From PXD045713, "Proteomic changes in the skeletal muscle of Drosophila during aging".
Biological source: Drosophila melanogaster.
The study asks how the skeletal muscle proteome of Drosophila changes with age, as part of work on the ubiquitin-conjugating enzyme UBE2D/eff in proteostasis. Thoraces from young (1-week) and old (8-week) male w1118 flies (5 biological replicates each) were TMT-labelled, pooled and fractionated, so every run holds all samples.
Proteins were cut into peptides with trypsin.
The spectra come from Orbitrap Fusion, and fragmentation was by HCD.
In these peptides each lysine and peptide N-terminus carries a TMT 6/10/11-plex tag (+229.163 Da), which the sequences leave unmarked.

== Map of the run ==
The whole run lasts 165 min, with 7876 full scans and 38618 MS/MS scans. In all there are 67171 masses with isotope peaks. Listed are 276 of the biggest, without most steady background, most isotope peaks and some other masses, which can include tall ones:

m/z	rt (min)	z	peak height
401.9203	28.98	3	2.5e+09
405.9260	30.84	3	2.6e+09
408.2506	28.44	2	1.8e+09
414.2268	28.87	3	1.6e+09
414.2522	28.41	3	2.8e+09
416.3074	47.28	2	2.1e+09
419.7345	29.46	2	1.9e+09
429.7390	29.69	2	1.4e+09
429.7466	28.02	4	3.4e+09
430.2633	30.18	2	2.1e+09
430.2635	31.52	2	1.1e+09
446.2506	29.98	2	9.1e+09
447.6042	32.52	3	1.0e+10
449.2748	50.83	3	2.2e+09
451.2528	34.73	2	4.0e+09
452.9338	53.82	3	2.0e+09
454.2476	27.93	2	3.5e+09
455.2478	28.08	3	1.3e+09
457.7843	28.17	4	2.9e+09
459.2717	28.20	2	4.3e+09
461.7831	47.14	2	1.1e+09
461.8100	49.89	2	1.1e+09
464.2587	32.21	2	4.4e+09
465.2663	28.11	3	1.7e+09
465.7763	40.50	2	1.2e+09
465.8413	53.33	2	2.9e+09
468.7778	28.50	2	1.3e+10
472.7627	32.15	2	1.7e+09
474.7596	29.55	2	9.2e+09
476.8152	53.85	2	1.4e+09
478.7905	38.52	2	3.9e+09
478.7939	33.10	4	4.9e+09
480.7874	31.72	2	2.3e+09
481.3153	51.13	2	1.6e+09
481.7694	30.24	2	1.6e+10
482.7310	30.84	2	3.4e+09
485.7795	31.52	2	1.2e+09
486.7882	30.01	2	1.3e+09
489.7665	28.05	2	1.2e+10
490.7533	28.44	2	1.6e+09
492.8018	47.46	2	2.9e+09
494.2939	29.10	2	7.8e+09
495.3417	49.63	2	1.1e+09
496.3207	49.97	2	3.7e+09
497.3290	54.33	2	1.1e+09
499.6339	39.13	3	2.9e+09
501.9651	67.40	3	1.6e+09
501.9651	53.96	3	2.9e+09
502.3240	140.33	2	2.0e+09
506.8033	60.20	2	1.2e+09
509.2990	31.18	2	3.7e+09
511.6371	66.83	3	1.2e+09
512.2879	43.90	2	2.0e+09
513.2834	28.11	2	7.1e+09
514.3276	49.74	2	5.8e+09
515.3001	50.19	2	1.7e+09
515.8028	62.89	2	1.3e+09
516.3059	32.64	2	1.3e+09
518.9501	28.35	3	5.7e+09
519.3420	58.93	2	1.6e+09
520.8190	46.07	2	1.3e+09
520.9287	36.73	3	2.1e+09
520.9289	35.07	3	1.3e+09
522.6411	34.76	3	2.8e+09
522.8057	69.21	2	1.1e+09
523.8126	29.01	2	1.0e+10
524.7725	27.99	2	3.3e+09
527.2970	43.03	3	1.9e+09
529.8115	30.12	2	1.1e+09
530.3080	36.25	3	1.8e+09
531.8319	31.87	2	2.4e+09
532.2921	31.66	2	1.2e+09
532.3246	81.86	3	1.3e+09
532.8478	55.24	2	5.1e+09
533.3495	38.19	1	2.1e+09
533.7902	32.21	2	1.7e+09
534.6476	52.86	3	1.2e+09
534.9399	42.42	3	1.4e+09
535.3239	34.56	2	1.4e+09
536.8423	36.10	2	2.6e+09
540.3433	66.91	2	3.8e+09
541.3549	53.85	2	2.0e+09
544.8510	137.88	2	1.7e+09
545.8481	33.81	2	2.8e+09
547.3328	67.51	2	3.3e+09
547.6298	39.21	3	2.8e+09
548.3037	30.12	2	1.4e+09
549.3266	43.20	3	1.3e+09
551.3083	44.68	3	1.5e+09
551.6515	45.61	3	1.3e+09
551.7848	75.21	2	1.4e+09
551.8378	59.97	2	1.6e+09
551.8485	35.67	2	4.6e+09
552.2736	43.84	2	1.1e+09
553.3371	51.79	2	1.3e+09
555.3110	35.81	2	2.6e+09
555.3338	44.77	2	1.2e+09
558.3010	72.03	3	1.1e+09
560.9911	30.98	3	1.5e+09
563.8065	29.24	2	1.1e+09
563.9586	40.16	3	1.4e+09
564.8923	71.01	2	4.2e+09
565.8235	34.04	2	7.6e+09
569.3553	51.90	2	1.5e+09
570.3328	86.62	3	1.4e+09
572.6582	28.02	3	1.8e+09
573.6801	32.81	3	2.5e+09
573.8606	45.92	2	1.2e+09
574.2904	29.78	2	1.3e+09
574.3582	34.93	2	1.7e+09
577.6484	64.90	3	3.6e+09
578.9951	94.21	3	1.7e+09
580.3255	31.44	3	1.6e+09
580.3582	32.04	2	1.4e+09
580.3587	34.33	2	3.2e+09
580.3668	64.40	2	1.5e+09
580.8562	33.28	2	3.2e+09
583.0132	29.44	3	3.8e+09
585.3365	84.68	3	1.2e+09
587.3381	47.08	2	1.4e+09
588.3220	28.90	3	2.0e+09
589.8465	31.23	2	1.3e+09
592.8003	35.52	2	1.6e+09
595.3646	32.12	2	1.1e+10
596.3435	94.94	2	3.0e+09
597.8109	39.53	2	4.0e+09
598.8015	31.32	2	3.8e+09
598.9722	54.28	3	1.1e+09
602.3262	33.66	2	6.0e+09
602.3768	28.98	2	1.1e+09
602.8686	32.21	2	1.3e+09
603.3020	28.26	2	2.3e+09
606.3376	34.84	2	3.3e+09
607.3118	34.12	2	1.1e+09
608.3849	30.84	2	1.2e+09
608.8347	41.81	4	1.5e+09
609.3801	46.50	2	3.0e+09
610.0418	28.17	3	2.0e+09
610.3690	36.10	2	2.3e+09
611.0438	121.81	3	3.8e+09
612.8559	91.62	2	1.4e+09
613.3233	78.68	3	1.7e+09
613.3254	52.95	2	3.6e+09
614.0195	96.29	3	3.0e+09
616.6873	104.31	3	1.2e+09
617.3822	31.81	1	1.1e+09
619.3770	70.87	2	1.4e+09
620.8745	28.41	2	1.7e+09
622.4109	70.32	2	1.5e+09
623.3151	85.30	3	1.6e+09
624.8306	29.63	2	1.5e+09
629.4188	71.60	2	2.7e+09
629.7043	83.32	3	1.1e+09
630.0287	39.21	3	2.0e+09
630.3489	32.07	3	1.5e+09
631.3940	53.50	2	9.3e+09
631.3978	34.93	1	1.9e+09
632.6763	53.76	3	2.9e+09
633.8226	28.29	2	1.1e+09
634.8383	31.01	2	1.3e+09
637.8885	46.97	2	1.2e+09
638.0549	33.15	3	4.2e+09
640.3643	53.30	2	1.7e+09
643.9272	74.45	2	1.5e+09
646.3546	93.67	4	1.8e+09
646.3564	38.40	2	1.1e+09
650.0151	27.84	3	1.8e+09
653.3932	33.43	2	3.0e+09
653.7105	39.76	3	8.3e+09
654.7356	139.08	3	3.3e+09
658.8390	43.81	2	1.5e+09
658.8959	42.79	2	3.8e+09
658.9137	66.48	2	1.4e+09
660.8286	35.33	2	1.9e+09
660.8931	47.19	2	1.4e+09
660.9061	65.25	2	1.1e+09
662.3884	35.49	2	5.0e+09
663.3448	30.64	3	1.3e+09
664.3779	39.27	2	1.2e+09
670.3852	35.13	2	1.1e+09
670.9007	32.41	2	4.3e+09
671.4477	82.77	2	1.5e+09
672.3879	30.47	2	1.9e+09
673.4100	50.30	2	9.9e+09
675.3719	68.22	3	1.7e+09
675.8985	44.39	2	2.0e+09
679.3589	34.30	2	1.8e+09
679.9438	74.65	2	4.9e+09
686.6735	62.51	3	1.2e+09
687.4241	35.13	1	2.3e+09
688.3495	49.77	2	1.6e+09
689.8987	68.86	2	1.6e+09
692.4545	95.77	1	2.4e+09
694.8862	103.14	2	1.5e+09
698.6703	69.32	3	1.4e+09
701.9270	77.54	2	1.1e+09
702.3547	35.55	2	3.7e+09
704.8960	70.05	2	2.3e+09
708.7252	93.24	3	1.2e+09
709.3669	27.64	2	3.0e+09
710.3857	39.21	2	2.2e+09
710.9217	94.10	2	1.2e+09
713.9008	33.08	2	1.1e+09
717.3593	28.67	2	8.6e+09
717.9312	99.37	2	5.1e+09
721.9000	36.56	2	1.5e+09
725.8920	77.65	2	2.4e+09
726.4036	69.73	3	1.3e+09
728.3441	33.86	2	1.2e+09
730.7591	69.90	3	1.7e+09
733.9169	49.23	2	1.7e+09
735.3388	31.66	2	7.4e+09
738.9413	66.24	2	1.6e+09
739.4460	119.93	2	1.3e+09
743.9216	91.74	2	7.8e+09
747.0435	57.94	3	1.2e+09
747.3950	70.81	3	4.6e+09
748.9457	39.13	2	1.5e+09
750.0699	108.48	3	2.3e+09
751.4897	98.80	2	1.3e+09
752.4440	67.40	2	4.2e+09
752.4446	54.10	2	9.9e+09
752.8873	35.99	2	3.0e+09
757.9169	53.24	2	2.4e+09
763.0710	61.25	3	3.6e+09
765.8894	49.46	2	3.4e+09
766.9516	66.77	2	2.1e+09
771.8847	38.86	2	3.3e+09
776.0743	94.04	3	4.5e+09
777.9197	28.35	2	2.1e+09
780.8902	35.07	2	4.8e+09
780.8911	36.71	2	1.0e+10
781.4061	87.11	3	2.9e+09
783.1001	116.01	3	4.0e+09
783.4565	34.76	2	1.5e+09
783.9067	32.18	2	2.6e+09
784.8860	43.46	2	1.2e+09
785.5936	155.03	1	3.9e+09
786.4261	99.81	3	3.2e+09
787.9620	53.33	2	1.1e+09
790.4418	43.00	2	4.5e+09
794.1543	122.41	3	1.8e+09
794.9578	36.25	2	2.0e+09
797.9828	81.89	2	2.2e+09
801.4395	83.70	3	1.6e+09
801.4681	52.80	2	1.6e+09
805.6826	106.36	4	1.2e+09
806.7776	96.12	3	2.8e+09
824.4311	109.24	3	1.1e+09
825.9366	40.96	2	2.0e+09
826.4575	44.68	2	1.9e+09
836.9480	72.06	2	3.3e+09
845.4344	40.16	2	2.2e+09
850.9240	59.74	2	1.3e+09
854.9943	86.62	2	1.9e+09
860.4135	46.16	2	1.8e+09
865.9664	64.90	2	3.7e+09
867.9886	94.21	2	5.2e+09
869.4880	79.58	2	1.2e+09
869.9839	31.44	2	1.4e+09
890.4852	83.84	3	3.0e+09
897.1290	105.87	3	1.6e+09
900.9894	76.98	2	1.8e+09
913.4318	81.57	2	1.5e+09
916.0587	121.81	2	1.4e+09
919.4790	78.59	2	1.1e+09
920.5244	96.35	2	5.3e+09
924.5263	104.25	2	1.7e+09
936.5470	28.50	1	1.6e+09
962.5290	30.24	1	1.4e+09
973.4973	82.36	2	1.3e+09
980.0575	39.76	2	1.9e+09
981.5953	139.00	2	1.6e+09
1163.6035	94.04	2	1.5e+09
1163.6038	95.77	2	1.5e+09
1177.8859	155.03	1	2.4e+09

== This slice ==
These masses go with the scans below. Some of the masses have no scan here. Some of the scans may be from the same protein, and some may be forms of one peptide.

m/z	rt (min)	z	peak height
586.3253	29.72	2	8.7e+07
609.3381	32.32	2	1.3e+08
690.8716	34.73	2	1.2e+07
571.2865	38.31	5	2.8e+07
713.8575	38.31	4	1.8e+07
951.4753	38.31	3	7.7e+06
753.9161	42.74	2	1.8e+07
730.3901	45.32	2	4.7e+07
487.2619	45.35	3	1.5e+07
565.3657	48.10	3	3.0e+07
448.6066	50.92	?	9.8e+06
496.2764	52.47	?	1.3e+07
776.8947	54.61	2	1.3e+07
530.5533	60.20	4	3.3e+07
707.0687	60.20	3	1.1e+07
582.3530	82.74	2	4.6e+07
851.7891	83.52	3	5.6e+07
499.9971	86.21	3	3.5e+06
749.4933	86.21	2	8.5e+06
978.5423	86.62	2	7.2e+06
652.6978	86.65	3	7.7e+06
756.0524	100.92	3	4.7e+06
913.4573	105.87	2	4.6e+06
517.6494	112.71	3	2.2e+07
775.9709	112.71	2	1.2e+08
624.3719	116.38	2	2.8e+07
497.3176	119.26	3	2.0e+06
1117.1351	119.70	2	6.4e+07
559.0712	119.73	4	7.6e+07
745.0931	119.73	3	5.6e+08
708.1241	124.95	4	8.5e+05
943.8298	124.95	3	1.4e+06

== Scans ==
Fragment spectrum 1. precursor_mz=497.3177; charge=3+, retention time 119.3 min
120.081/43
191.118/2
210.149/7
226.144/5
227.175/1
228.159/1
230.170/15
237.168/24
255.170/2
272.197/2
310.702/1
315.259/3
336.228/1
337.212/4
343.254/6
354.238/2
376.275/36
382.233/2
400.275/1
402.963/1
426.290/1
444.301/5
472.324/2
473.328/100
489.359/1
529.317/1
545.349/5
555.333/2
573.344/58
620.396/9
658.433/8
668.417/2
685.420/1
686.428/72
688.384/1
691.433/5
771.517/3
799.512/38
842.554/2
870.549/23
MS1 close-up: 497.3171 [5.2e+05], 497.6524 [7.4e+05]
Labelled peaks: 376.275 (y1), 473.328 (y2), 237.168 (y2++), 620.396 (y3), 310.702 (y3++), 691.433 (y4), 343.254 (b1), 444.301 (b2), 573.344 (b3), 686.428 (b4), 799.512 (b5), 870.549 (b6), 426.290 (b2-H2O), 555.333 (b3-H2O), 668.417 (b4-H2O), 315.259 (a1), 545.349 (a3), 658.433 (a4), 771.517 (a5), 842.554 (a6), 227.175 (int IL), 120.081 (F immonium), 230.170 (cleaved tag)
Assignment: LTEILAFPK
Match probability: 99%
Could also be: none
Source protein: Tweek, isoform J (tweek, X2JA38)

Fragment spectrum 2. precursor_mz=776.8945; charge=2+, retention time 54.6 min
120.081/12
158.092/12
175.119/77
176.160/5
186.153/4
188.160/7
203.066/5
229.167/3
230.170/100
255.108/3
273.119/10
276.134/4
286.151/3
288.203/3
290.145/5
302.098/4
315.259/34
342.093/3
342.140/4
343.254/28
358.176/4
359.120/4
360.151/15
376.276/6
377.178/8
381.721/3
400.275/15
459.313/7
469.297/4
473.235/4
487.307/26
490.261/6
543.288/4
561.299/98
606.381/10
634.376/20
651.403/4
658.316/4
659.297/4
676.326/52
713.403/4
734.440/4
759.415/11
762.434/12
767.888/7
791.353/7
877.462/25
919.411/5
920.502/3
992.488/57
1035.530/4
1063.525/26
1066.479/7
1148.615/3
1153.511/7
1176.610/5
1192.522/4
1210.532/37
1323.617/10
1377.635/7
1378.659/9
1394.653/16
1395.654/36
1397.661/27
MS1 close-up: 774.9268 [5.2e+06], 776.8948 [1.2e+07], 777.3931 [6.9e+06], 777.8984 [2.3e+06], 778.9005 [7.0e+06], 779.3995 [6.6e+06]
Labelled peaks: 175.119 (y1), 290.145 (y2), 377.178 (y3), 490.261 (y4), 561.299 (y5), 676.326 (y6), 791.353 (y7), 919.411 (y8), 1066.479 (y9), 1153.511 (y10), 1210.532 (y11), 343.254 (b1), 400.275 (b2), 487.307 (b3), 634.376 (b4), 762.434 (b5), 877.462 (b6), 992.488 (b7), 1063.525 (b8), 1176.610 (b9), 1378.659 (b11), 158.092 (y1-NH3), 273.119 (y2-NH3), 360.151 (y3-NH3), 473.235 (y4-NH3), 543.288 (y5-H2O), 658.316 (y6-H2O), 659.297 (y6-NH3), 1192.522 (y11-H2O), 469.297 (b3-H2O), 315.259 (a1), 459.313 (a3), 606.381 (a4), 734.440 (a5), 1035.530 (a8), 1148.615 (a9), 767.888 (parent-H2O++), 203.066 (int SD), 276.134 (int FQ), 302.098 (int DDA), 359.120 (int QDD), 120.081 (F immonium), 230.170 (cleaved tag)
Assignment: IGSFQDDALSDR
Match probability: 99%
Could also be: none
Source protein: GH26575p (Nepl12, Q9VH96)

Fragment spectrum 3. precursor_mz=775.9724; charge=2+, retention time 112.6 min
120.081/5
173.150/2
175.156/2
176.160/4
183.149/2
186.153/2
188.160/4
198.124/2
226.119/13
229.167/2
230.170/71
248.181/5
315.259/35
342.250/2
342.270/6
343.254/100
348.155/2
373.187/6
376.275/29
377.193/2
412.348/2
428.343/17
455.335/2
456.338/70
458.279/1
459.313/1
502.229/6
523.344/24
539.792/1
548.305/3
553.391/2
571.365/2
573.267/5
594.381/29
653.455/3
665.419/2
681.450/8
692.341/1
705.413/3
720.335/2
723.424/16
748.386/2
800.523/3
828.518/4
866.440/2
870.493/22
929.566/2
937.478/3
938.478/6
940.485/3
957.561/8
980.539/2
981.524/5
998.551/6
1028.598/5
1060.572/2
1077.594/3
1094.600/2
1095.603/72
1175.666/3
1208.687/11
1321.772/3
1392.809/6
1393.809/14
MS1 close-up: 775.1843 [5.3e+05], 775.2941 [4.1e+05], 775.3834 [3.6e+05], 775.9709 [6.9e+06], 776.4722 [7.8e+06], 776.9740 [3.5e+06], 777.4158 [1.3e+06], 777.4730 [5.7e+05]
Labelled peaks: 376.275 (y1), 523.344 (y2), 594.381 (y3), 723.424 (y4), 870.493 (y5), 998.551 (y6), 1095.603 (y7), 548.305 (y7++), 1208.687 (y8), 343.254 (b1), 456.338 (b2), 553.391 (b3), 681.450 (b4), 828.518 (b5), 957.561 (b6), 1028.598 (b7), 1175.666 (b8), 705.413 (y4-H2O), 980.539 (y6-H2O), 981.524 (y6-NH3), 1077.594 (y7-H2O), 539.792 (y7-NH3++), 315.259 (a1), 428.343 (a2), 653.455 (a4), 800.523 (a5), 929.566 (a6), 198.124 (int PQ-CO), 226.119 (int PQ), 348.155 (int FEA), 373.187 (int PQF), 502.229 (int PQFE), 573.267 (int PQFEA), 720.335 (int PQFEAF), 120.081 (F immonium), 230.170 (cleaved tag)
Assignment: LLPQFEAFK
Match probability: 99%
Could also be: none
Source protein: Phosphoribosylformylglycinamidine synthase (Pfas, P35421)

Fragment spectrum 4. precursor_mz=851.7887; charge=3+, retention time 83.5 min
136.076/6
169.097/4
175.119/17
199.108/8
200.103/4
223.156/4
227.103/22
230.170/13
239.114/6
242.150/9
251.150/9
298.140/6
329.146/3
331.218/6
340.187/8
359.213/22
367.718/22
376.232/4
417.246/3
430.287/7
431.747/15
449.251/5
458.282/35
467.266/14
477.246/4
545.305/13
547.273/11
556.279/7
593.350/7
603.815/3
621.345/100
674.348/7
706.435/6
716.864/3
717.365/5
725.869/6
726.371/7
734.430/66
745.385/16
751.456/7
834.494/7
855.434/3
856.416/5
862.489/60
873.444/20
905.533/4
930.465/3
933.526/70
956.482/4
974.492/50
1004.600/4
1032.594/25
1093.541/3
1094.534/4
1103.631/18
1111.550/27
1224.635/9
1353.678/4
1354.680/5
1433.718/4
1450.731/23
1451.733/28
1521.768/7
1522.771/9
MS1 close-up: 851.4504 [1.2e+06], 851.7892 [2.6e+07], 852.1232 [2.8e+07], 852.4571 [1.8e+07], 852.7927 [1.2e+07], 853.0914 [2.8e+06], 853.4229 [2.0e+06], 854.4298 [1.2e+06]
Labelled peaks: 175.119 (y1), 417.246 (y3), 545.305 (y4), 674.348 (y5), 745.385 (y6), 873.444 (y7), 974.492 (y8), 1111.550 (y9), 556.279 (y9++), 1224.635 (y10), 1353.678 (y11), 1450.731 (y12), 725.869 (y12++), 1521.768 (y13), 359.213 (b1), 458.282 (b2), 621.345 (b3), 734.430 (b4), 862.489 (b5), 933.526 (b6), 1032.594 (b7), 1103.631 (b8), 855.434 (y7-H2O), 856.416 (y7-NH3), 956.482 (y8-H2O), 1093.541 (y9-H2O), 1094.534 (y9-NH3), 547.273 (y9-H2O++), 603.815 (y10-H2O++), 716.864 (y12-H2O++), 331.218 (a1), 430.287 (a2), 593.350 (a3), 706.435 (a4), 834.494 (a5), 905.533 (a6), 1004.600 (a7), 169.097 (int AP), 199.108 (int PE-CO), 200.103 (int QA), 223.156 (int LH-CO), 227.103 (int PE), 239.114 (int HT), 242.150 (int LQ), 251.150 (int LH), 298.140 (int APE), 329.146 (int QAE), 340.187 (int PEL), 477.246 (int PELH), 136.076 (Y immonium), 230.170 (cleaved tag), 717.365 (y12-H2O++ isotope), 726.371 (y12++ isotope), 1354.680 (y11 isotope), 1451.733 (y12 isotope), 1522.771 (y13 isotope)
Assignment: EVYLQAVAPELHTQAEQLER
Match probability: 99%
Could also be: none
Source protein: CG9893 protein (CG9893, A0AQB7)

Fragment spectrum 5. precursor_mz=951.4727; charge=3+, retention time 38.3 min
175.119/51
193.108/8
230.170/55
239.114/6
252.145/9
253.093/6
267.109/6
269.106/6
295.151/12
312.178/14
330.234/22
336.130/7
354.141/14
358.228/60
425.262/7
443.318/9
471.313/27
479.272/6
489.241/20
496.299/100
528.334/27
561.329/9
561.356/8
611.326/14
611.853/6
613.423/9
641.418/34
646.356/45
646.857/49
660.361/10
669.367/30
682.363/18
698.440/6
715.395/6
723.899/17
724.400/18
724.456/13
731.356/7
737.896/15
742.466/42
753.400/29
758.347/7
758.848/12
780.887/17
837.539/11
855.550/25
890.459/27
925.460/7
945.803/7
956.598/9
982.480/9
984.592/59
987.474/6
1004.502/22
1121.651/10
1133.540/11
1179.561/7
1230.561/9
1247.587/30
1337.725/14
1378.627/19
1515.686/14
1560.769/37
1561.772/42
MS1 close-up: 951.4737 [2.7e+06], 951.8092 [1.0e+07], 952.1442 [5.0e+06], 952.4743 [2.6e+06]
Labelled peaks: 175.119 (y1), 312.178 (y2), 425.262 (y3), 496.299 (y4), 611.326 (y5), 682.363 (y6), 753.400 (y7), 890.459 (y8), 1004.502 (y9), 1133.540 (y10), 1247.587 (y11), 1378.627 (y12), 1515.686 (y13), 758.347 (y13++), 358.228 (b1), 471.313 (b2), 528.334 (b3), 641.418 (b4), 742.466 (b5), 855.550 (b6), 984.592 (b7), 1121.651 (b8), 561.329 (b8++), 611.853 (b9++), 1337.725 (b10), 669.367 (b10++), 737.896 (b11++), 295.151 (y2-NH3), 479.272 (y4-NH3), 987.474 (y9-NH3), 1230.561 (y11-NH3), 724.456 (b5-H2O), 837.539 (b6-H2O), 660.361 (b10-H2O++), 330.234 (a1), 443.318 (a2), 613.423 (a4), 956.598 (a7), 945.803 (parent-NH3+++), 239.114 (int HT), 253.093 (int DH), 267.109 (int EH), 269.106 (int HM), 336.130 (int HTD-H2O), 354.141 (int HTD), 230.170 (cleaved tag), 758.848 (y13++ isotope)
Assignment: QIGLTLEHTDHMNENHAADALHR
Match probability: 99%
Could also be: none
Source protein: Crossveinless d (cv-d, Q9VF24)

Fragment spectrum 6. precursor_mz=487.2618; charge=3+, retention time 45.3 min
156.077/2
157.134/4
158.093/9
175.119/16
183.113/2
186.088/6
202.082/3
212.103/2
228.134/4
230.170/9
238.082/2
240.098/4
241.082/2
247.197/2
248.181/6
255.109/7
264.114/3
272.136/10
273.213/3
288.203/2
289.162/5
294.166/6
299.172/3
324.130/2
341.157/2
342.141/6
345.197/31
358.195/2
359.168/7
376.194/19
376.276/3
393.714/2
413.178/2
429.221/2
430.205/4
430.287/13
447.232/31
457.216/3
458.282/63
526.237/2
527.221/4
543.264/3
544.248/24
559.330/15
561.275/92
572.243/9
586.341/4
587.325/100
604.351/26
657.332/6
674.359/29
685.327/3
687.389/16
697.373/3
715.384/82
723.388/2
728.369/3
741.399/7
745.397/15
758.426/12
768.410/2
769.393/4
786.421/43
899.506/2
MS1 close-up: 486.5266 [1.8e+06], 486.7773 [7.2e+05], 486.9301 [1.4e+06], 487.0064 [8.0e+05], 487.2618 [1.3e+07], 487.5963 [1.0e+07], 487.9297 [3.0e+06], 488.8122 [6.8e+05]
Labelled peaks: 175.119 (y1), 289.162 (y2), 376.194 (y3), 447.232 (y4), 561.275 (y5), 674.359 (y6), 745.397 (y7), 345.197 (b1), 458.282 (b2), 587.325 (b3), 715.384 (b4), 786.421 (b5), 899.506 (b6), 158.093 (y1-NH3), 272.136 (y2-NH3), 359.168 (y3-NH3), 429.221 (y4-H2O), 430.205 (y4-NH3), 543.264 (y5-H2O), 544.248 (y5-NH3), 657.332 (y6-NH3), 728.369 (y7-NH3), 697.373 (b4-H2O), 768.410 (b5-H2O), 769.393 (b5-NH3), 430.287 (a2), 559.330 (a3), 687.389 (a4), 758.426 (a5), 186.088 (int NA), 202.082 (int SN), 228.134 (int LN), 299.172 (int ALN), 230.170 (cleaved tag)
Assignment: DLEQALNASNR
Match probability: 99%
Could also be: none
Source protein: Phosphoribosylformylglycinamidine synthase (Pfas, P35421)

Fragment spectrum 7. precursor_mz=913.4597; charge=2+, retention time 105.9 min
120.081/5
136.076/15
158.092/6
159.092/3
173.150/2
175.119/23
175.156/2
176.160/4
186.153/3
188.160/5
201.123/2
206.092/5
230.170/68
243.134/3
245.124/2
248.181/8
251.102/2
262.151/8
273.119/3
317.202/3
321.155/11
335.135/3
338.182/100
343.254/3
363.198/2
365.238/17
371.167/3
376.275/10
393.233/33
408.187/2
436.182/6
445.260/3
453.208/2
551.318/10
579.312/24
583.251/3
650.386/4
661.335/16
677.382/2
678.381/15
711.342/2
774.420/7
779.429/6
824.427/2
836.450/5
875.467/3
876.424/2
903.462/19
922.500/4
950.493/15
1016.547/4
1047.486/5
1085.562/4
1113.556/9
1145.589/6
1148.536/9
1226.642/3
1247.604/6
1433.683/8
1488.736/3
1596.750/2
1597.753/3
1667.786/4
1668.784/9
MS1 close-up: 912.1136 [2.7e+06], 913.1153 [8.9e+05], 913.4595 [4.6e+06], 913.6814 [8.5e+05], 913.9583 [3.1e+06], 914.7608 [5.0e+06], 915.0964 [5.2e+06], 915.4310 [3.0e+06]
Labelled peaks: 175.119 (y1), 338.182 (y2), 453.208 (y3), 876.424 (y6), 1047.486 (y8), 1148.536 (y9), 1247.604 (y10), 1433.683 (y11), 393.233 (b1), 579.312 (b2), 678.381 (b3), 779.429 (b4), 836.450 (b5), 950.493 (b6), 1113.556 (b7), 1226.642 (b8), 1488.736 (b10), 158.092 (y1-NH3), 321.155 (y2-NH3), 436.182 (y3-NH3), 583.251 (y4-NH3), 365.238 (a1), 551.318 (a2), 650.386 (a3), 922.500 (a6), 1085.562 (a7), 201.123 (int VT), 273.119 (int TGN), 335.135 (int GNY), 120.081 (F immonium), 136.076 (Y immonium), 159.092 (W immonium), 230.170 (cleaved tag)
Assignment: YWVTGNYIFDYR
Match probability: 99%
Could also be: none
Source protein: Crossveinless d (cv-d, Q9VF24)

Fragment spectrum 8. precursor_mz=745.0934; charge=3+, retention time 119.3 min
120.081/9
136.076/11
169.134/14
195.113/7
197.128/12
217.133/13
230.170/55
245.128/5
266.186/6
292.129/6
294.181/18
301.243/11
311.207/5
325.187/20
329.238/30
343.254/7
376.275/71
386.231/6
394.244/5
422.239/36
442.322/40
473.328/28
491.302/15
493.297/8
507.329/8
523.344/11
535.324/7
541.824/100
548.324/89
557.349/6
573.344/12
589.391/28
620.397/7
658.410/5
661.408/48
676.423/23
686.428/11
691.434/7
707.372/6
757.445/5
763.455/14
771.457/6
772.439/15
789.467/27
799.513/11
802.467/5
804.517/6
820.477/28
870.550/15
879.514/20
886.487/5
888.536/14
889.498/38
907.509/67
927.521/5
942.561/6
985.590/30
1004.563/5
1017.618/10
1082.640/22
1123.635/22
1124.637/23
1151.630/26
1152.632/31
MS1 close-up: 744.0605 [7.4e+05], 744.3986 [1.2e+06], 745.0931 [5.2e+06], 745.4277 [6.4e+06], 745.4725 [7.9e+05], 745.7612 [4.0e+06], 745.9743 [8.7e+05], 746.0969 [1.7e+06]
Labelled peaks: 376.275 (y1), 491.302 (y2), 548.324 (y3), 661.408 (y4), 789.467 (y5), 888.536 (y6), 985.590 (y7), 493.297 (y7++), 1082.640 (y8), 541.824 (y8++), 329.238 (b1), 442.322 (b2), 589.391 (b3), 676.423 (b4), 763.455 (b5), 820.477 (b6), 907.509 (b7), 1004.563 (b8), 1151.630 (b9), 771.457 (y5-H2O), 772.439 (y5-NH3), 386.231 (y5-H2O++), 658.410 (b4-H2O), 802.467 (b6-H2O), 889.498 (b7-H2O), 301.243 (a1), 879.514 (a7), 1123.635 (a9), 169.134 (int PV-CO), 195.113 (int PP), 197.128 (int PV), 217.133 (int PF-CO), 245.128 (int PF), 294.181 (int PPV), 325.187 (int PVQ), 422.239 (int PPVQ), 535.324 (int PPVQI), 120.081 (F immonium), 230.170 (cleaved tag), 1124.637 (a9 isotope), 1152.632 (b9 isotope)
Assignment: VIFSSGSPFPPVQIGDK
Match probability: 99%
Could also be: none
Source protein: Malic enzyme (Men-b, E1JIZ4)

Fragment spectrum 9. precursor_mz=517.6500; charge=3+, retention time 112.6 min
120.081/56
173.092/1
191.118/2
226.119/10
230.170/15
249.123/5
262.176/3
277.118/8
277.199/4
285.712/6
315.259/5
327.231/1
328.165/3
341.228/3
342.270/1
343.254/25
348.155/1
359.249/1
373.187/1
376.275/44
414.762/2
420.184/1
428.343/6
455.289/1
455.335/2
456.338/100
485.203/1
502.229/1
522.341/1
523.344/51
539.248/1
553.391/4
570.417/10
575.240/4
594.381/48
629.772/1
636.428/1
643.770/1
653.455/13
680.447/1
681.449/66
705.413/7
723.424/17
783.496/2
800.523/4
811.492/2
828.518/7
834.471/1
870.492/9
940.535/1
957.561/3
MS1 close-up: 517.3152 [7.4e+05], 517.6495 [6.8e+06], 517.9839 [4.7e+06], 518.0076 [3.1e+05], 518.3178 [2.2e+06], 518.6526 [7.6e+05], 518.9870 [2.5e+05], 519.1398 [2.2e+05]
The same neutral mass as scan 3, in a different charge state and at about the same time. The peaks in common include that scan's b4, b5, b6, y1, y2, y3, y4 and y5.
Labelled peaks: 376.275 (y1), 523.344 (y2), 262.176 (y2++), 594.381 (y3), 723.424 (y4), 870.492 (y5), 343.254 (b1), 456.338 (b2), 553.391 (b3), 681.449 (b4), 828.518 (b5), 957.561 (b6), 359.249 (y1-NH3), 705.413 (y4-H2O), 811.492 (b5-NH3), 940.535 (b6-NH3), 315.259 (a1), 428.343 (a2), 653.455 (a4), 800.523 (a5), 226.119 (int PQ), 249.123 (int FE-CO), 277.118 (int FE), 348.155 (int FEA), 373.187 (int PQF), 502.229 (int PQFE), 120.081 (F immonium), 230.170 (cleaved tag)
Assignment: LLPQFEAFK
Match probability: 99%
Could also be: none
Source protein: Phosphoribosylformylglycinamidine synthase (Pfas, P35421)

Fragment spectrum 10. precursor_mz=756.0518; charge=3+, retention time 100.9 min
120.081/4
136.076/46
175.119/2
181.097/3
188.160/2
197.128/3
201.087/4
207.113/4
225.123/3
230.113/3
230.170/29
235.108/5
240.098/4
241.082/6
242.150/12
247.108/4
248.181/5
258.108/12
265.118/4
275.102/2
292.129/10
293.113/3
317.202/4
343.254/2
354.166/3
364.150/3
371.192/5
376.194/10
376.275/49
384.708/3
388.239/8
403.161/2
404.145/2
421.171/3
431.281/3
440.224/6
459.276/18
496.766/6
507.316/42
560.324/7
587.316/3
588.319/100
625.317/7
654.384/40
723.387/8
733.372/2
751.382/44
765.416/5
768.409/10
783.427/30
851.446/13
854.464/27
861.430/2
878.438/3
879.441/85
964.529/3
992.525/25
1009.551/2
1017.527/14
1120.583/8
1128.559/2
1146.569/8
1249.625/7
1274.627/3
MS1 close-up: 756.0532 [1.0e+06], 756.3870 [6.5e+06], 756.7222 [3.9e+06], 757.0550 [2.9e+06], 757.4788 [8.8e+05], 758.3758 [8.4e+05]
Labelled peaks: 376.275 (y1), 507.316 (y2), 654.384 (y3), 783.427 (y4), 854.464 (y5), 1017.527 (y6), 1146.569 (y7), 1274.627 (y8), 317.202 (b1), 388.239 (b2), 459.276 (b3), 588.319 (b4), 751.382 (b5), 879.441 (b6), 992.525 (b7), 1120.583 (b8), 1249.625 (b9), 765.416 (y4-H2O), 1128.559 (y7-H2O), 733.372 (b5-H2O), 861.430 (b6-H2O), 431.281 (a3), 560.324 (a4), 723.387 (a5), 851.446 (a6), 964.529 (a7), 201.087 (int AE), 207.113 (int YA-CO), 230.113 (int QE-CO), 235.108 (int YA), 240.098 (int QE-H2O), 242.150 (int QL), 258.108 (int QE), 265.118 (int EY-CO), 275.102 (int EY-H2O), 292.129 (int YQ), 293.113 (int EY), 364.150 (int AEY), 371.192 (int LQE), 403.161 (int EYQ-H2O), 421.171 (int EYQ), 120.081 (F immonium), 136.076 (Y immonium), 230.170 (cleaved tag)
Assignment: SAAEYQLQEYAEFMK
Match probability: 99%
Could also be: none
Source protein: GH26575p (Nepl12, Q9VH96)

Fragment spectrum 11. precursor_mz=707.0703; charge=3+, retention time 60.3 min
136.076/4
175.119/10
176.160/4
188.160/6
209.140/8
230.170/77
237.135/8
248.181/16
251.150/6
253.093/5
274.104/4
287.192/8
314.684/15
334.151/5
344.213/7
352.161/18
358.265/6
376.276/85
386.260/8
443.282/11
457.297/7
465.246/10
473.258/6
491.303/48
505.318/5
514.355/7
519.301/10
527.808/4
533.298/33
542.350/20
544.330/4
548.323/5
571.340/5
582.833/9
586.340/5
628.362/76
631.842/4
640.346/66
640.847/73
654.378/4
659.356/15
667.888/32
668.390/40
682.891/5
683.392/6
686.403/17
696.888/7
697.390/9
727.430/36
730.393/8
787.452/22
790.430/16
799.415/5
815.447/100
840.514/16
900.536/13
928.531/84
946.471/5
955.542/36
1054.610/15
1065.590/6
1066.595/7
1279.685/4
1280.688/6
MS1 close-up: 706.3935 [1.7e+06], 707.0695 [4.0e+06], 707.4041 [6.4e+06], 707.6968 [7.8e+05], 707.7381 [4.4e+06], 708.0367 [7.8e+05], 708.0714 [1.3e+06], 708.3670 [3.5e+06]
Labelled peaks: 376.276 (y1), 491.303 (y2), 628.362 (y3), 314.684 (y3++), 727.430 (y4), 840.514 (y5), 955.542 (y6), 1054.610 (y7), 527.808 (y7++), 287.192 (b1), 386.260 (b2), 443.282 (b3), 542.350 (b4), 686.403 (b6), 815.447 (b7), 928.531 (b8), 1065.590 (b9), 533.298 (b9++), 582.833 (b10++), 1279.685 (b11), 640.346 (b11++), 696.888 (b12++), 519.301 (y7-NH3++), 668.390 (b6-H2O), 358.265 (a2), 514.355 (a4), 787.452 (a7), 900.536 (a8), 209.140 (int HV-CO), 237.135 (int HV), 251.150 (int LH), 253.093 (int HD), 274.104 (int SGE), 352.161 (int HVD), 465.246 (int LHVD), 230.170 (cleaved tag), 640.847 (b11++ isotope), 697.390 (b12++ isotope), 1066.595 (b9 isotope), 1280.688 (b11 isotope)
Assignment: GVGVSGELHVDIVHDK
Match probability: 99%
Could also be: none
Source protein: Jitterbug, isoform N (jbug, A0A0B4KFF9)

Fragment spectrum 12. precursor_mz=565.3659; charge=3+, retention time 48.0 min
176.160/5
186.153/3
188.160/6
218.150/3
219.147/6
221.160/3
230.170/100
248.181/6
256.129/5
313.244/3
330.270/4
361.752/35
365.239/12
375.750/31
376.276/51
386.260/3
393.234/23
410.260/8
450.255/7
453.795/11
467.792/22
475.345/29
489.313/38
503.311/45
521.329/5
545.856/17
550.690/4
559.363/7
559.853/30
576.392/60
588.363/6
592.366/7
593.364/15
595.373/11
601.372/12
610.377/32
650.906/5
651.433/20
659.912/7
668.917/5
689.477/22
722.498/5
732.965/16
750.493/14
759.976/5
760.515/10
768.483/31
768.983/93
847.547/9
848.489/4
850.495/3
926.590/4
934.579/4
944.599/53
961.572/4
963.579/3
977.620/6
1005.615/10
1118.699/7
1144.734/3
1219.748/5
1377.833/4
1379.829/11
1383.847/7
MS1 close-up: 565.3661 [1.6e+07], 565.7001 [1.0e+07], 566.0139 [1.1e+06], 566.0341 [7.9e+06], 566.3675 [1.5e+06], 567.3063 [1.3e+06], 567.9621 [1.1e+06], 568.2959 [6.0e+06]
Labelled peaks: 376.276 (y1), 475.345 (y2), 576.392 (y3), 689.477 (y4), 760.515 (y5), 944.599 (y7), 651.433 (y8++), 393.234 (b1), 750.493 (b2), 375.750 (b2++), 847.547 (b3), 934.579 (b4), 467.792 (b4++), 1005.615 (b5), 503.311 (b5++), 1118.699 (b6), 559.853 (b6++), 1219.748 (b7), 610.377 (b7++), 659.912 (b8++), 926.590 (y7-H2O), 601.372 (b7-H2O++), 650.906 (b8-H2O++), 365.239 (a1), 722.498 (a2), 977.620 (a5), 559.363 (parent-H2O+++), 256.129 (int PSA), 230.170 (cleaved tag)
Assignment: YKPSAITVK
Match probability: 99%
Could also be: none
Source protein: Jitterbug, isoform N (jbug, A0A0B4KFF9)

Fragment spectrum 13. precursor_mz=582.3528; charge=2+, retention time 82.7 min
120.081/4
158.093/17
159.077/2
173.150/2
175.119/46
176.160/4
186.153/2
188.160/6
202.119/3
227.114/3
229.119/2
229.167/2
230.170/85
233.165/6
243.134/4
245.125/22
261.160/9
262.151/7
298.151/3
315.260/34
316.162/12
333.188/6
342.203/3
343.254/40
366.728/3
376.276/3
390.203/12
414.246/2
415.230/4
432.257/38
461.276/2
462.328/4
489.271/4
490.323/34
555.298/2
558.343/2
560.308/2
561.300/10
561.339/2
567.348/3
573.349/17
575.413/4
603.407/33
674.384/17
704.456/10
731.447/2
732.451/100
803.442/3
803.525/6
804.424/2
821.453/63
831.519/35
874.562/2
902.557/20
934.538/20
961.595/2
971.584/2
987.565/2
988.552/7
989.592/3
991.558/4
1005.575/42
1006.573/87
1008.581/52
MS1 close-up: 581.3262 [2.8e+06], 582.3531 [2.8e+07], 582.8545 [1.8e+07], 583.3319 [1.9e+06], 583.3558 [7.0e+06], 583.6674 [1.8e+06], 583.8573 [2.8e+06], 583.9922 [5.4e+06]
Labelled peaks: 175.119 (y1), 262.151 (y2), 333.188 (y3), 432.257 (y4), 561.300 (y5), 674.384 (y6), 821.453 (y7), 343.254 (b1), 490.323 (b2), 603.407 (b3), 732.451 (b4), 831.519 (b5), 902.557 (b6), 989.592 (b7), 158.093 (y1-NH3), 245.125 (y2-NH3), 316.162 (y3-NH3), 414.246 (y4-H2O), 415.230 (y4-NH3), 803.442 (y7-H2O), 804.424 (y7-NH3), 971.584 (b7-H2O), 315.260 (a1), 462.328 (a2), 575.413 (a3), 704.456 (a4), 803.525 (a5), 874.562 (a6), 961.595 (a7), 573.349 (parent-H2O++), 159.077 (int AS), 229.119 (int EV), 233.165 (int FL-CO), 243.134 (int LE), 261.160 (int FL), 342.203 (int LEV), 390.203 (int FLE), 489.271 (int FLEV), 120.081 (F immonium), 230.170 (cleaved tag)
Assignment: IFLEVASR
Match probability: 99%
Could also be: none
Source protein: SD26038p (Sat, Q8MRT7)

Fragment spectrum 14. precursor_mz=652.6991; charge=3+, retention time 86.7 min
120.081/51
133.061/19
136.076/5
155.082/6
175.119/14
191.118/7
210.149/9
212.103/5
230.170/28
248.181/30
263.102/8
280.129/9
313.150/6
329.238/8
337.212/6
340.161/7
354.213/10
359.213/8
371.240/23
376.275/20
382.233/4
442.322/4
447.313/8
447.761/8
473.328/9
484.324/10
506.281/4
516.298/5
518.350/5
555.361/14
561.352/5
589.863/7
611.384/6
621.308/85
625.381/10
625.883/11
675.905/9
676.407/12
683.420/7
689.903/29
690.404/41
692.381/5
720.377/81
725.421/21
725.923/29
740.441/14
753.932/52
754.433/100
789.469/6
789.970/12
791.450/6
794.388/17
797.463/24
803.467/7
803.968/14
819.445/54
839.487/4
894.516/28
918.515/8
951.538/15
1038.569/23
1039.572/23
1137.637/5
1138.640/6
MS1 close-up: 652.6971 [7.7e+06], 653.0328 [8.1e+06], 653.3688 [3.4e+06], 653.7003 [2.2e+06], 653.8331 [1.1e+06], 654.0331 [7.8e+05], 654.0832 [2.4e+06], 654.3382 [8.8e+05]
Labelled peaks: 175.119 (y1), 371.240 (y3), 484.324 (y4), 555.361 (y5), 683.420 (y6), 740.441 (y7), 797.463 (y8), 894.516 (y9), 447.761 (y9++), 951.538 (y10), 1038.569 (y11), 1137.637 (y12), 359.213 (b1), 506.281 (b2), 621.308 (b3), 720.377 (b4), 819.445 (b5), 918.515 (b6), 354.213 (y3-NH3), 692.381 (a4), 791.450 (a5), 155.082 (int GP), 212.103 (int GPG), 263.102 (int FD), 340.161 (int PGGQ), 120.081 (F immonium), 230.170 (cleaved tag), 1039.572 (y11 isotope), 1138.640 (y12 isotope)
Assignment: EFDVVVSGPGGQALPVR
Match probability: 99%
Could also be: none
Source protein: Jitterbug, isoform N (jbug, A0A0B4KFF9)

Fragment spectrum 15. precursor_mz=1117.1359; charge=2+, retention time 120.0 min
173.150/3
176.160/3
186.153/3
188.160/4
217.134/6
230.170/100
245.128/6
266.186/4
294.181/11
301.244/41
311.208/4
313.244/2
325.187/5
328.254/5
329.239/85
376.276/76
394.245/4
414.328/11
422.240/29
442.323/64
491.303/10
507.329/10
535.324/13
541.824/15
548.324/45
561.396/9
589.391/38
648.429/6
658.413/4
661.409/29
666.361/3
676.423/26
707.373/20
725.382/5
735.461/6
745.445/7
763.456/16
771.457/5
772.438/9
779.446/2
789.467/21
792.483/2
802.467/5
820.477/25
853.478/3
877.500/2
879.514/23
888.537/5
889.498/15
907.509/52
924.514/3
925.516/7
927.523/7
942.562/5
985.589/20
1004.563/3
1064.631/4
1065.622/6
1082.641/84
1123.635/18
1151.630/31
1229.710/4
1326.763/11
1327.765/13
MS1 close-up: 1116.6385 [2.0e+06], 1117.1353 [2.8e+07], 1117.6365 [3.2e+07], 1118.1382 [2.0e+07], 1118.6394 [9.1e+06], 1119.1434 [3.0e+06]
The same neutral mass as scan 8, in a different charge state. Recurring here: scan 8's y2, y3, y4, y5, y6, y7, y8 and y8++.
Labelled peaks: 376.276 (y1), 491.303 (y2), 548.324 (y3), 661.409 (y4), 789.467 (y5), 888.537 (y6), 985.589 (y7), 1082.641 (y8), 541.824 (y8++), 1229.710 (y9), 1326.763 (y10), 329.239 (b1), 442.323 (b2), 589.391 (b3), 676.423 (b4), 763.456 (b5), 820.477 (b6), 907.509 (b7), 1004.563 (b8), 1151.630 (b9), 771.457 (y5-H2O), 772.438 (y5-NH3), 1064.631 (y8-H2O), 1065.622 (y8-NH3), 658.413 (b4-H2O), 745.445 (b5-H2O), 802.467 (b6-H2O), 889.498 (b7-H2O), 301.244 (a1), 414.328 (a2), 561.396 (a3), 648.429 (a4), 735.461 (a5), 792.483 (a6), 879.514 (a7), 1123.635 (a9), 217.134 (int PF-CO), 245.128 (int PF), 294.181 (int PPV), 325.187 (int PVQ), 422.240 (int PPVQ), 535.324 (int PPVQI), 666.361 (int PFPPVQ), 230.170 (cleaved tag), 1327.765 (y10 isotope)
Assignment: VIFSSGSPFPPVQIGDK
Match probability: 99%
Could also be: none
Source protein: Malic enzyme (Men-b, E1JIZ4)

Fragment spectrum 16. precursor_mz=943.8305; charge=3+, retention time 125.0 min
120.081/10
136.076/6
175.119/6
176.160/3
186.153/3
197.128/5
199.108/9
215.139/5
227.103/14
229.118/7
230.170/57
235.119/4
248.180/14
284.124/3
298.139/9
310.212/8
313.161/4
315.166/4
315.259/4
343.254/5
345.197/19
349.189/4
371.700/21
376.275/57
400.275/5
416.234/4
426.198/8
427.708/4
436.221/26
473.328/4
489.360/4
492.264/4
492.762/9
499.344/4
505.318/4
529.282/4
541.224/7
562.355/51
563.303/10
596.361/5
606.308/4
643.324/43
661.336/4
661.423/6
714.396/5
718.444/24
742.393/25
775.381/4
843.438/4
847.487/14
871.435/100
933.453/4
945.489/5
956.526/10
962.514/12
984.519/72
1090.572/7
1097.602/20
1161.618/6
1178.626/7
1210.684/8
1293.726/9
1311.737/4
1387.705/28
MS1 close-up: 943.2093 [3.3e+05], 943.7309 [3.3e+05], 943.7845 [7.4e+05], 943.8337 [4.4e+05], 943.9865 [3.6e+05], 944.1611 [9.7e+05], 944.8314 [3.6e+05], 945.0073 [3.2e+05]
Labelled peaks: 376.275 (y1), 562.355 (y2), 661.423 (y3), 718.444 (y4), 847.487 (y5), 962.514 (y6), 1090.572 (y7), 1161.618 (y8), 1387.705 (y10), 345.197 (b1), 529.282 (b3), 643.324 (b4), 742.393 (b5), 871.435 (b6), 984.519 (b7), 1097.602 (b8), 1210.684 (b9), 1311.737 (b10), 945.489 (y6-NH3), 1293.726 (b10-H2O), 714.396 (a5), 843.438 (a6), 956.526 (a7), 197.128 (int LT-H2O), 199.108 (int PE-CO), 215.139 (int LT), 227.103 (int PE), 229.118 (int VE), 298.139 (int PEA), 426.198 (int PEAQ), 541.224 (int PEAQD), 230.170 (cleaved tag)
Assignment: DPSNVELILTMPEAQDEGVWK
Match probability: 99%
Could also be: none
Source protein: MOB kinase activator-like 4 (Mob4, Q7K0E3)

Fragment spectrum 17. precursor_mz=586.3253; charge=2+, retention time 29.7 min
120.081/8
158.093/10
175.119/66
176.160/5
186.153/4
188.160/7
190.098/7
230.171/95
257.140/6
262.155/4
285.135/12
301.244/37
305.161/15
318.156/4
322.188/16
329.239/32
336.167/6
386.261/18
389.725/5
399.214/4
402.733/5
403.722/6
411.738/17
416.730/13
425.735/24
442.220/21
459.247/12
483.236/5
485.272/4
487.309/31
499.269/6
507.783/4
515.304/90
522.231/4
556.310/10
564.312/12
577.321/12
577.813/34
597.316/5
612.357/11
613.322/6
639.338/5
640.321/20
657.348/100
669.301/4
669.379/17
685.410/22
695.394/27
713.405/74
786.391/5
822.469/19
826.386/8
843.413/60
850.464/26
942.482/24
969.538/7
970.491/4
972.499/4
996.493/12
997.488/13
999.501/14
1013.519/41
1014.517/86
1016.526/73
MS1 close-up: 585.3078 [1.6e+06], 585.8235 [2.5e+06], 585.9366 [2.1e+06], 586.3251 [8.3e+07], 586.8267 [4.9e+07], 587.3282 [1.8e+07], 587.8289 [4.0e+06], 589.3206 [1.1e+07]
Labelled peaks: 175.119 (y1), 322.188 (y2), 459.247 (y3), 657.348 (y5), 786.391 (y6), 843.413 (y7), 329.239 (b1), 386.261 (b2), 515.304 (b3), 612.357 (b4), 713.405 (b5), 850.464 (b6), 425.735 (b6++), 499.269 (b7++), 158.093 (y1-NH3), 305.161 (y2-NH3), 442.220 (y3-NH3), 639.338 (y5-H2O), 640.321 (y5-NH3), 826.386 (y7-NH3), 695.394 (b5-H2O), 416.730 (b6-H2O++), 301.244 (a1), 487.309 (a3), 685.410 (a5), 822.469 (a6), 577.321 (parent-H2O++), 577.813 (parent-NH3++), 257.140 (int HF-CO), 285.135 (int HF), 318.156 (int PTH-H2O), 336.167 (int PTH), 483.236 (int PTHF), 120.081 (F immonium), 230.171 (cleaved tag)
Assignment: VGEPTHFR
Match probability: 99%
Could also be: none
Source protein: Jitterbug, isoform N (jbug, A0A0B4KFF9)

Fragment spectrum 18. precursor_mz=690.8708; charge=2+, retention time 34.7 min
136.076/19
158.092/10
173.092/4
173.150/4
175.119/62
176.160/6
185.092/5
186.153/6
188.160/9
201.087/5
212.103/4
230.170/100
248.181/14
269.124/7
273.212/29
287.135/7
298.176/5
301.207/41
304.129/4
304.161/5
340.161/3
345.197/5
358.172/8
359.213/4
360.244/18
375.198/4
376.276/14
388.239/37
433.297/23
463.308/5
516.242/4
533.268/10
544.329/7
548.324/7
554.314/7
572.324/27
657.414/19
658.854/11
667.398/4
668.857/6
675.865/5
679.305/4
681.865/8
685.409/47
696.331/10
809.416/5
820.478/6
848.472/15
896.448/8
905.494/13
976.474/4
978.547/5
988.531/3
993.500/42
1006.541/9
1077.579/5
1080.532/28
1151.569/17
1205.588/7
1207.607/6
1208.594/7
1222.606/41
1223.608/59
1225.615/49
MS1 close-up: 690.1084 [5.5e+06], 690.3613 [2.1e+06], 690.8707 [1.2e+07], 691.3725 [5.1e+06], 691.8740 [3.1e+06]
Labelled peaks: 175.119 (y1), 304.161 (y2), 375.198 (y3), 533.268 (y5), 696.331 (y6), 809.416 (y7), 896.448 (y8), 993.500 (y9), 1080.532 (y10), 301.207 (b1), 388.239 (b2), 572.324 (b4), 685.409 (b5), 848.472 (b6), 905.494 (b7), 1006.541 (b8), 1077.579 (b9), 158.092 (y1-NH3), 287.135 (y2-NH3), 358.172 (y3-NH3), 516.242 (y5-NH3), 679.305 (y6-NH3), 976.474 (y9-NH3), 554.314 (b4-H2O), 667.398 (b5-H2O), 988.531 (b8-H2O), 273.212 (a1), 360.244 (a2), 544.329 (a4), 657.414 (a5), 820.478 (a6), 978.547 (a8), 681.865 (parent-H2O++), 173.092 (int TA), 185.092 (int SP), 201.087 (int AE), 298.176 (int PSL), 136.076 (Y immonium), 230.170 (cleaved tag)
Assignment: ASPSLYGTAER
Match probability: 99%
Could also be: none
Source protein: Jitterbug, isoform N (jbug, A0A0B4KFF9)

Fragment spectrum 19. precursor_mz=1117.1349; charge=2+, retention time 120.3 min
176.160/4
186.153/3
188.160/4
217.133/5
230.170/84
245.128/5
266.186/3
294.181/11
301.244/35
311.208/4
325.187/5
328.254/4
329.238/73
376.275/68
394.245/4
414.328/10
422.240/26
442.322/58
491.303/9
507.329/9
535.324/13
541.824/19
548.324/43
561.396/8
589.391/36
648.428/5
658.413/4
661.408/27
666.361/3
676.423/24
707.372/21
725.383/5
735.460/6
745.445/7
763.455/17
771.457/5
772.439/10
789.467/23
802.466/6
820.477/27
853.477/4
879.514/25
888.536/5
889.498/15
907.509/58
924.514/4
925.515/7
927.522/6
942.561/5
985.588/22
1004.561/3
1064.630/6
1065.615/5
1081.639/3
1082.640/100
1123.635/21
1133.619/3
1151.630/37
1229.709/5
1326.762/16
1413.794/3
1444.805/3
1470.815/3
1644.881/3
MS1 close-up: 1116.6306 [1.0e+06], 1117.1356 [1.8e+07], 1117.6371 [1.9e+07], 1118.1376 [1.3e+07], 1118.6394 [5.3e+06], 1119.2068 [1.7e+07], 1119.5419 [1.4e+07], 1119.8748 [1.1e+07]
The same precursor as scan 15 and at about the same time. Shared peaks include that scan's y4, y5, y6, y7, y8, y8++, y9 and y10.
Labelled peaks: 376.275 (y1), 491.303 (y2), 548.324 (y3), 661.408 (y4), 789.467 (y5), 888.536 (y6), 985.588 (y7), 1082.640 (y8), 541.824 (y8++), 1229.709 (y9), 1326.762 (y10), 1413.794 (y11), 1470.815 (y12), 1644.881 (y14), 329.238 (b1), 442.322 (b2), 589.391 (b3), 676.423 (b4), 763.455 (b5), 820.477 (b6), 907.509 (b7), 1004.561 (b8), 1151.630 (b9), 1444.805 (b12), 771.457 (y5-H2O), 772.439 (y5-NH3), 1064.630 (y8-H2O), 1065.615 (y8-NH3), 658.413 (b4-H2O), 745.445 (b5-H2O), 802.466 (b6-H2O), 889.498 (b7-H2O), 1133.619 (b9-H2O), 301.244 (a1), 414.328 (a2), 561.396 (a3), 648.428 (a4), 735.460 (a5), 879.514 (a7), 1123.635 (a9), 217.133 (int PF-CO), 245.128 (int PF), 294.181 (int PPV), 325.187 (int PVQ), 422.240 (int PPVQ), 535.324 (int PPVQI), 666.361 (int PFPPVQ), 230.170 (cleaved tag)
Assignment: VIFSSGSPFPPVQIGDK
Match probability: 99%
Could also be: none
Source protein: Malic enzyme (Men-b, E1JIZ4)

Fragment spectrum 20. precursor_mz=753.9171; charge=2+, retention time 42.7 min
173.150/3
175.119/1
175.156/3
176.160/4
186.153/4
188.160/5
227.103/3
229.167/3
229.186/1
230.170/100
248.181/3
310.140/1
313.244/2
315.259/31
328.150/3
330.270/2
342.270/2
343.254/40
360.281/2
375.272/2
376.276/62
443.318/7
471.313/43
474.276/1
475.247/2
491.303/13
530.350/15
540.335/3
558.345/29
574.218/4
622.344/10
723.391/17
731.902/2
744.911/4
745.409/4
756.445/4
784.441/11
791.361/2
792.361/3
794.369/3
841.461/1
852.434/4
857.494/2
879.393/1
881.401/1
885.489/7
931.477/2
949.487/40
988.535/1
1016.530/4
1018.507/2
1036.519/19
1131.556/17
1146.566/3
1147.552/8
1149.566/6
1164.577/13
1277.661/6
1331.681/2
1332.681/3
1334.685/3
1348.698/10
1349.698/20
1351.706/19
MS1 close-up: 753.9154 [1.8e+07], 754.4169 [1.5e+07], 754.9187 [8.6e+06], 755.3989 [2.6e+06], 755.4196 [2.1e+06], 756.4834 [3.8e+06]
Labelled peaks: 376.276 (y1), 491.303 (y2), 622.344 (y3), 723.391 (y4), 852.434 (y5), 949.487 (y6), 475.247 (y6++), 1036.519 (y7), 1164.577 (y8), 343.254 (b1), 471.313 (b2), 558.345 (b3), 784.441 (b5), 885.489 (b6), 1016.530 (b7), 1131.556 (b8), 474.276 (y2-NH3), 931.477 (y6-H2O), 1018.507 (y7-H2O), 1146.566 (y8-H2O), 1147.552 (y8-NH3), 540.335 (b3-H2O), 315.259 (a1), 443.318 (a2), 530.350 (a3), 756.445 (a5), 857.494 (a6), 988.535 (a7), 744.911 (parent-H2O++), 745.409 (parent-NH3++), 227.103 (int PE), 310.140 (int PET-H2O), 328.150 (int PET), 574.218 (int PETMD), 230.170 (cleaved tag)
Assignment: IQSPETMDK
Match probability: 99%
Could also be: none
Source protein: Jitterbug, isoform N (jbug, A0A0B4KFF9)

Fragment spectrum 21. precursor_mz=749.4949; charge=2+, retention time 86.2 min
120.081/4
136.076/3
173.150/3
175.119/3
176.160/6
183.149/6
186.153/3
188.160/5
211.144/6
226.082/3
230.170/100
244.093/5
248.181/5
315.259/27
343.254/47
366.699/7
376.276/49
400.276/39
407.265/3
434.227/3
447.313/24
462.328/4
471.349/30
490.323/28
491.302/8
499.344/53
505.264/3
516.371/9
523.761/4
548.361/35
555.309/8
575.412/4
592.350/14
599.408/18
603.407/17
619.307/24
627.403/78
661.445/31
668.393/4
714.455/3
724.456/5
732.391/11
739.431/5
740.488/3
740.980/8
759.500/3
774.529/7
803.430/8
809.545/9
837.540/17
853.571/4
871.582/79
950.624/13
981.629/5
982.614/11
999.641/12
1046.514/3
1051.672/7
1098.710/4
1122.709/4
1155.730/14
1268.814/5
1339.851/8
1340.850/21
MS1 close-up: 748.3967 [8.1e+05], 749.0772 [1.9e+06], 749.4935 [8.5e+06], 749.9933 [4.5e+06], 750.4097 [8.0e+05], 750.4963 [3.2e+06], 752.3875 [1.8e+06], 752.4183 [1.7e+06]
Labelled peaks: 376.276 (y1), 447.313 (y2), 548.361 (y3), 661.445 (y4), 774.529 (y5), 871.582 (y6), 999.641 (y7), 1098.710 (y8), 1155.730 (y9), 343.254 (b1), 400.276 (b2), 499.344 (b3), 627.403 (b4), 724.456 (b5), 837.540 (b6), 950.624 (b7), 1051.672 (b8), 1122.709 (b9), 853.571 (y6-H2O), 981.629 (y7-H2O), 982.614 (y7-NH3), 315.259 (a1), 471.349 (a3), 599.408 (a4), 809.545 (a6), 740.488 (parent-H2O++), 740.980 (parent-NH3++), 183.149 (int PI-CO), 211.144 (int PI), 230.170 (cleaved tag)
Assignment: LGVQPILTAK
Match probability: 99%
Could also be: none
Source protein: Jitterbug, isoform N (jbug, A0A0B4KFF9)

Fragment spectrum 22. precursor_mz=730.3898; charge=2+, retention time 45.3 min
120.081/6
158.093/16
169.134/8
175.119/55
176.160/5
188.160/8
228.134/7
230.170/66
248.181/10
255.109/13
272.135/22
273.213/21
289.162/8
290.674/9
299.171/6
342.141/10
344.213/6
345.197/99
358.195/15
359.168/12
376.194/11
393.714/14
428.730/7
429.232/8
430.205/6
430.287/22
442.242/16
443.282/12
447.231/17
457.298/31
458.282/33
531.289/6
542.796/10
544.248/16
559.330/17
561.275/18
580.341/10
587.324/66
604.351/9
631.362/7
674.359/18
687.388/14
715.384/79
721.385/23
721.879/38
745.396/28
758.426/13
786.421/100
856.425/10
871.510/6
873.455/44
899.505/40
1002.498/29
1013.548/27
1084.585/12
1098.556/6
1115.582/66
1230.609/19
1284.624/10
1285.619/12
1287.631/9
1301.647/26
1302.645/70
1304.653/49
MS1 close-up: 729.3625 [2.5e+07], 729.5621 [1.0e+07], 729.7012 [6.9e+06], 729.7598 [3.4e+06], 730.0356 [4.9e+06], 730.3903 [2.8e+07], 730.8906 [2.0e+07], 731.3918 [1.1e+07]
Same neutral mass as scan 6, in a different charge state and at about the same time. Recurring here: that scan's b6, y1, y2, y3, y4, y5, y6 and y7.
Labelled peaks: 175.119 (y1), 289.162 (y2), 376.194 (y3), 447.231 (y4), 561.275 (y5), 674.359 (y6), 745.396 (y7), 873.455 (y8), 1002.498 (y9), 1115.582 (y10), 345.197 (b1), 458.282 (b2), 587.324 (b3), 715.384 (b4), 786.421 (b5), 899.505 (b6), 1013.548 (b7), 1084.585 (b8), 158.093 (y1-NH3), 272.135 (y2-NH3), 359.168 (y3-NH3), 430.205 (y4-NH3), 544.248 (y5-NH3), 856.425 (y8-NH3), 1098.556 (y10-NH3), 430.287 (a2), 559.330 (a3), 687.388 (a4), 758.426 (a5), 871.510 (a6), 721.385 (parent-H2O++), 721.879 (parent-NH3++), 228.134 (int LN), 299.171 (int ALN), 230.170 (cleaved tag)
Assignment: DLEQALNASNR
Match probability: 99%
Could also be: none
Source protein: Phosphoribosylformylglycinamidine synthase (Pfas, P35421)

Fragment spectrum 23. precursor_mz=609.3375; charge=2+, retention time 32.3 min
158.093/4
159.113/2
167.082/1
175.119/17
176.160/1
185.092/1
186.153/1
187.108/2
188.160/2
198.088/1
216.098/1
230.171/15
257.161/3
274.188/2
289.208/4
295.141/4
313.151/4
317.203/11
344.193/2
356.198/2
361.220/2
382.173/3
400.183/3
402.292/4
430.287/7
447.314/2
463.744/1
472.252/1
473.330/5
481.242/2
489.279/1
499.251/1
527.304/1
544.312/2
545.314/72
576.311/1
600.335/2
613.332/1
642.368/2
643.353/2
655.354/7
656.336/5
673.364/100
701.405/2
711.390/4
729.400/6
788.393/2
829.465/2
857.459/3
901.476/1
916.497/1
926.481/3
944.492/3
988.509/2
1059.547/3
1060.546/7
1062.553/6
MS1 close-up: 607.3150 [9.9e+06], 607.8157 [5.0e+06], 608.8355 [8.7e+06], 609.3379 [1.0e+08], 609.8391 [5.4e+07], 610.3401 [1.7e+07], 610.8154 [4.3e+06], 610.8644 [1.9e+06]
Labelled peaks: 175.119 (y1), 274.188 (y2), 361.220 (y3), 489.279 (y4), 576.311 (y5), 673.364 (y6), 788.393 (y7), 901.476 (y8), 317.203 (b1), 430.287 (b2), 545.314 (b3), 642.368 (b4), 729.400 (b5), 857.459 (b6), 944.492 (b7), 158.093 (y1-NH3), 257.161 (y2-NH3), 344.193 (y3-NH3), 472.252 (y4-NH3), 655.354 (y6-H2O), 656.336 (y6-NH3), 527.304 (b3-H2O), 711.390 (b5-H2O), 926.481 (b7-H2O), 289.208 (a1), 402.292 (a2), 701.405 (a5), 829.465 (a6), 916.497 (a7), 600.335 (parent-H2O++), 159.113 (int SV-CO), 167.082 (int PS-H2O), 185.092 (int PS), 187.108 (int SV), 198.088 (int SQ-H2O), 216.098 (int SQ), 295.141 (int PSQ-H2O), 313.151 (int PSQ), 400.183 (int PSQS), 499.251 (int PSQSV), 230.171 (cleaved tag)
Assignment: SLDPSQSVR
Match probability: 99%
Could also be: none
Source protein: Jitterbug, isoform N (jbug, A0A0B4KFF9)

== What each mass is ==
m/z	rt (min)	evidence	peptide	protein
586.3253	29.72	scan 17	VGEPTHFR	jbug
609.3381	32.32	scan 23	SLDPSQSVR	jbug
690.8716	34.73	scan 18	ASPSLYGTAER	jbug
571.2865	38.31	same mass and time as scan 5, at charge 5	QIGLTLEHTDHMNENHAADALHR	cv-d
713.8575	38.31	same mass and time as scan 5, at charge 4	QIGLTLEHTDHMNENHAADALHR	cv-d
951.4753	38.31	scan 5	QIGLTLEHTDHMNENHAADALHR	cv-d
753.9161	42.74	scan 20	IQSPETMDK	jbug
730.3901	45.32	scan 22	DLEQALNASNR	Pfas
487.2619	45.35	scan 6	DLEQALNASNR	Pfas
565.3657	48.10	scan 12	YKPSAITVK	jbug
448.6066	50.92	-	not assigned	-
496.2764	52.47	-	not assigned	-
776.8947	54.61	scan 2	IGSFQDDALSDR	Nepl12
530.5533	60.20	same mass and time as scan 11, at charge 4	GVGVSGELHVDIVHDK	jbug
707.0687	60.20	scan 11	GVGVSGELHVDIVHDK	jbug
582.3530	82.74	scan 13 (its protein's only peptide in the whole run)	IFLEVASR	Sat (rests on one peptide)
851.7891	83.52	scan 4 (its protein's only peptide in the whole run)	EVYLQAVAPELHTQAEQLER	CG9893 protein (A0AQB7) (rests on one peptide)
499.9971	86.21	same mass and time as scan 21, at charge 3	LGVQPILTAK	jbug
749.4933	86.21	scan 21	LGVQPILTAK	jbug
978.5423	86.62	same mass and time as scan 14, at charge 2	EFDVVVSGPGGQALPVR	jbug
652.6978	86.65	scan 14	EFDVVVSGPGGQALPVR	jbug
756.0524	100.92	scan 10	SAAEYQLQEYAEFMK	Nepl12
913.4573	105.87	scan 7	YWVTGNYIFDYR	cv-d
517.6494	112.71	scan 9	LLPQFEAFK	Pfas
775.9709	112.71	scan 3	LLPQFEAFK	Pfas
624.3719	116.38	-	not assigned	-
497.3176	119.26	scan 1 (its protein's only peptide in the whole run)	LTEILAFPK	tweek (rests on one peptide)
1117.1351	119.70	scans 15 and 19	VIFSSGSPFPPVQIGDK	Men-b
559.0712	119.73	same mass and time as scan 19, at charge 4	VIFSSGSPFPPVQIGDK	Men-b
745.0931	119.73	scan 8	VIFSSGSPFPPVQIGDK	Men-b
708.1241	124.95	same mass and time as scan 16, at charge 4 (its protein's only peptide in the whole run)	DPSNVELILTMPEAQDEGVWK	Mob4 (rests on one peptide)
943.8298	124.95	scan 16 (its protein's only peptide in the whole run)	DPSNVELILTMPEAQDEGVWK	Mob4 (rests on one peptide)

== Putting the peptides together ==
- Scans 2 and 10: 2 peptides of GH26575p (Nepl12, Q9VH96). These scans cover residues 47-61 and 422-433 of its 702 residues.
- Scans 3, 6, 9 and 22: 2 peptides of Phosphoribosylformylglycinamidine synthase (Pfas, P35421). These scans cover residues 617-627 and 1161-1169 of its 1354 residues.
- Scans 5 and 7: 2 peptides of Crossveinless d (cv-d, Q9VF24). These scans cover residues 627-638 and 1027-1049 of its 1470 residues.
- Scans 11, 12, 14, 17, 18, 20, 21 and 23: 8 peptides of Jitterbug, isoform N (jbug, A0A0B4KFF9). These scans cover residues 220-228, 343-352, 395-402, 585-600, 940-950, 1055-1063, 1750-1758 and 2315-2331 of its 2990 residues.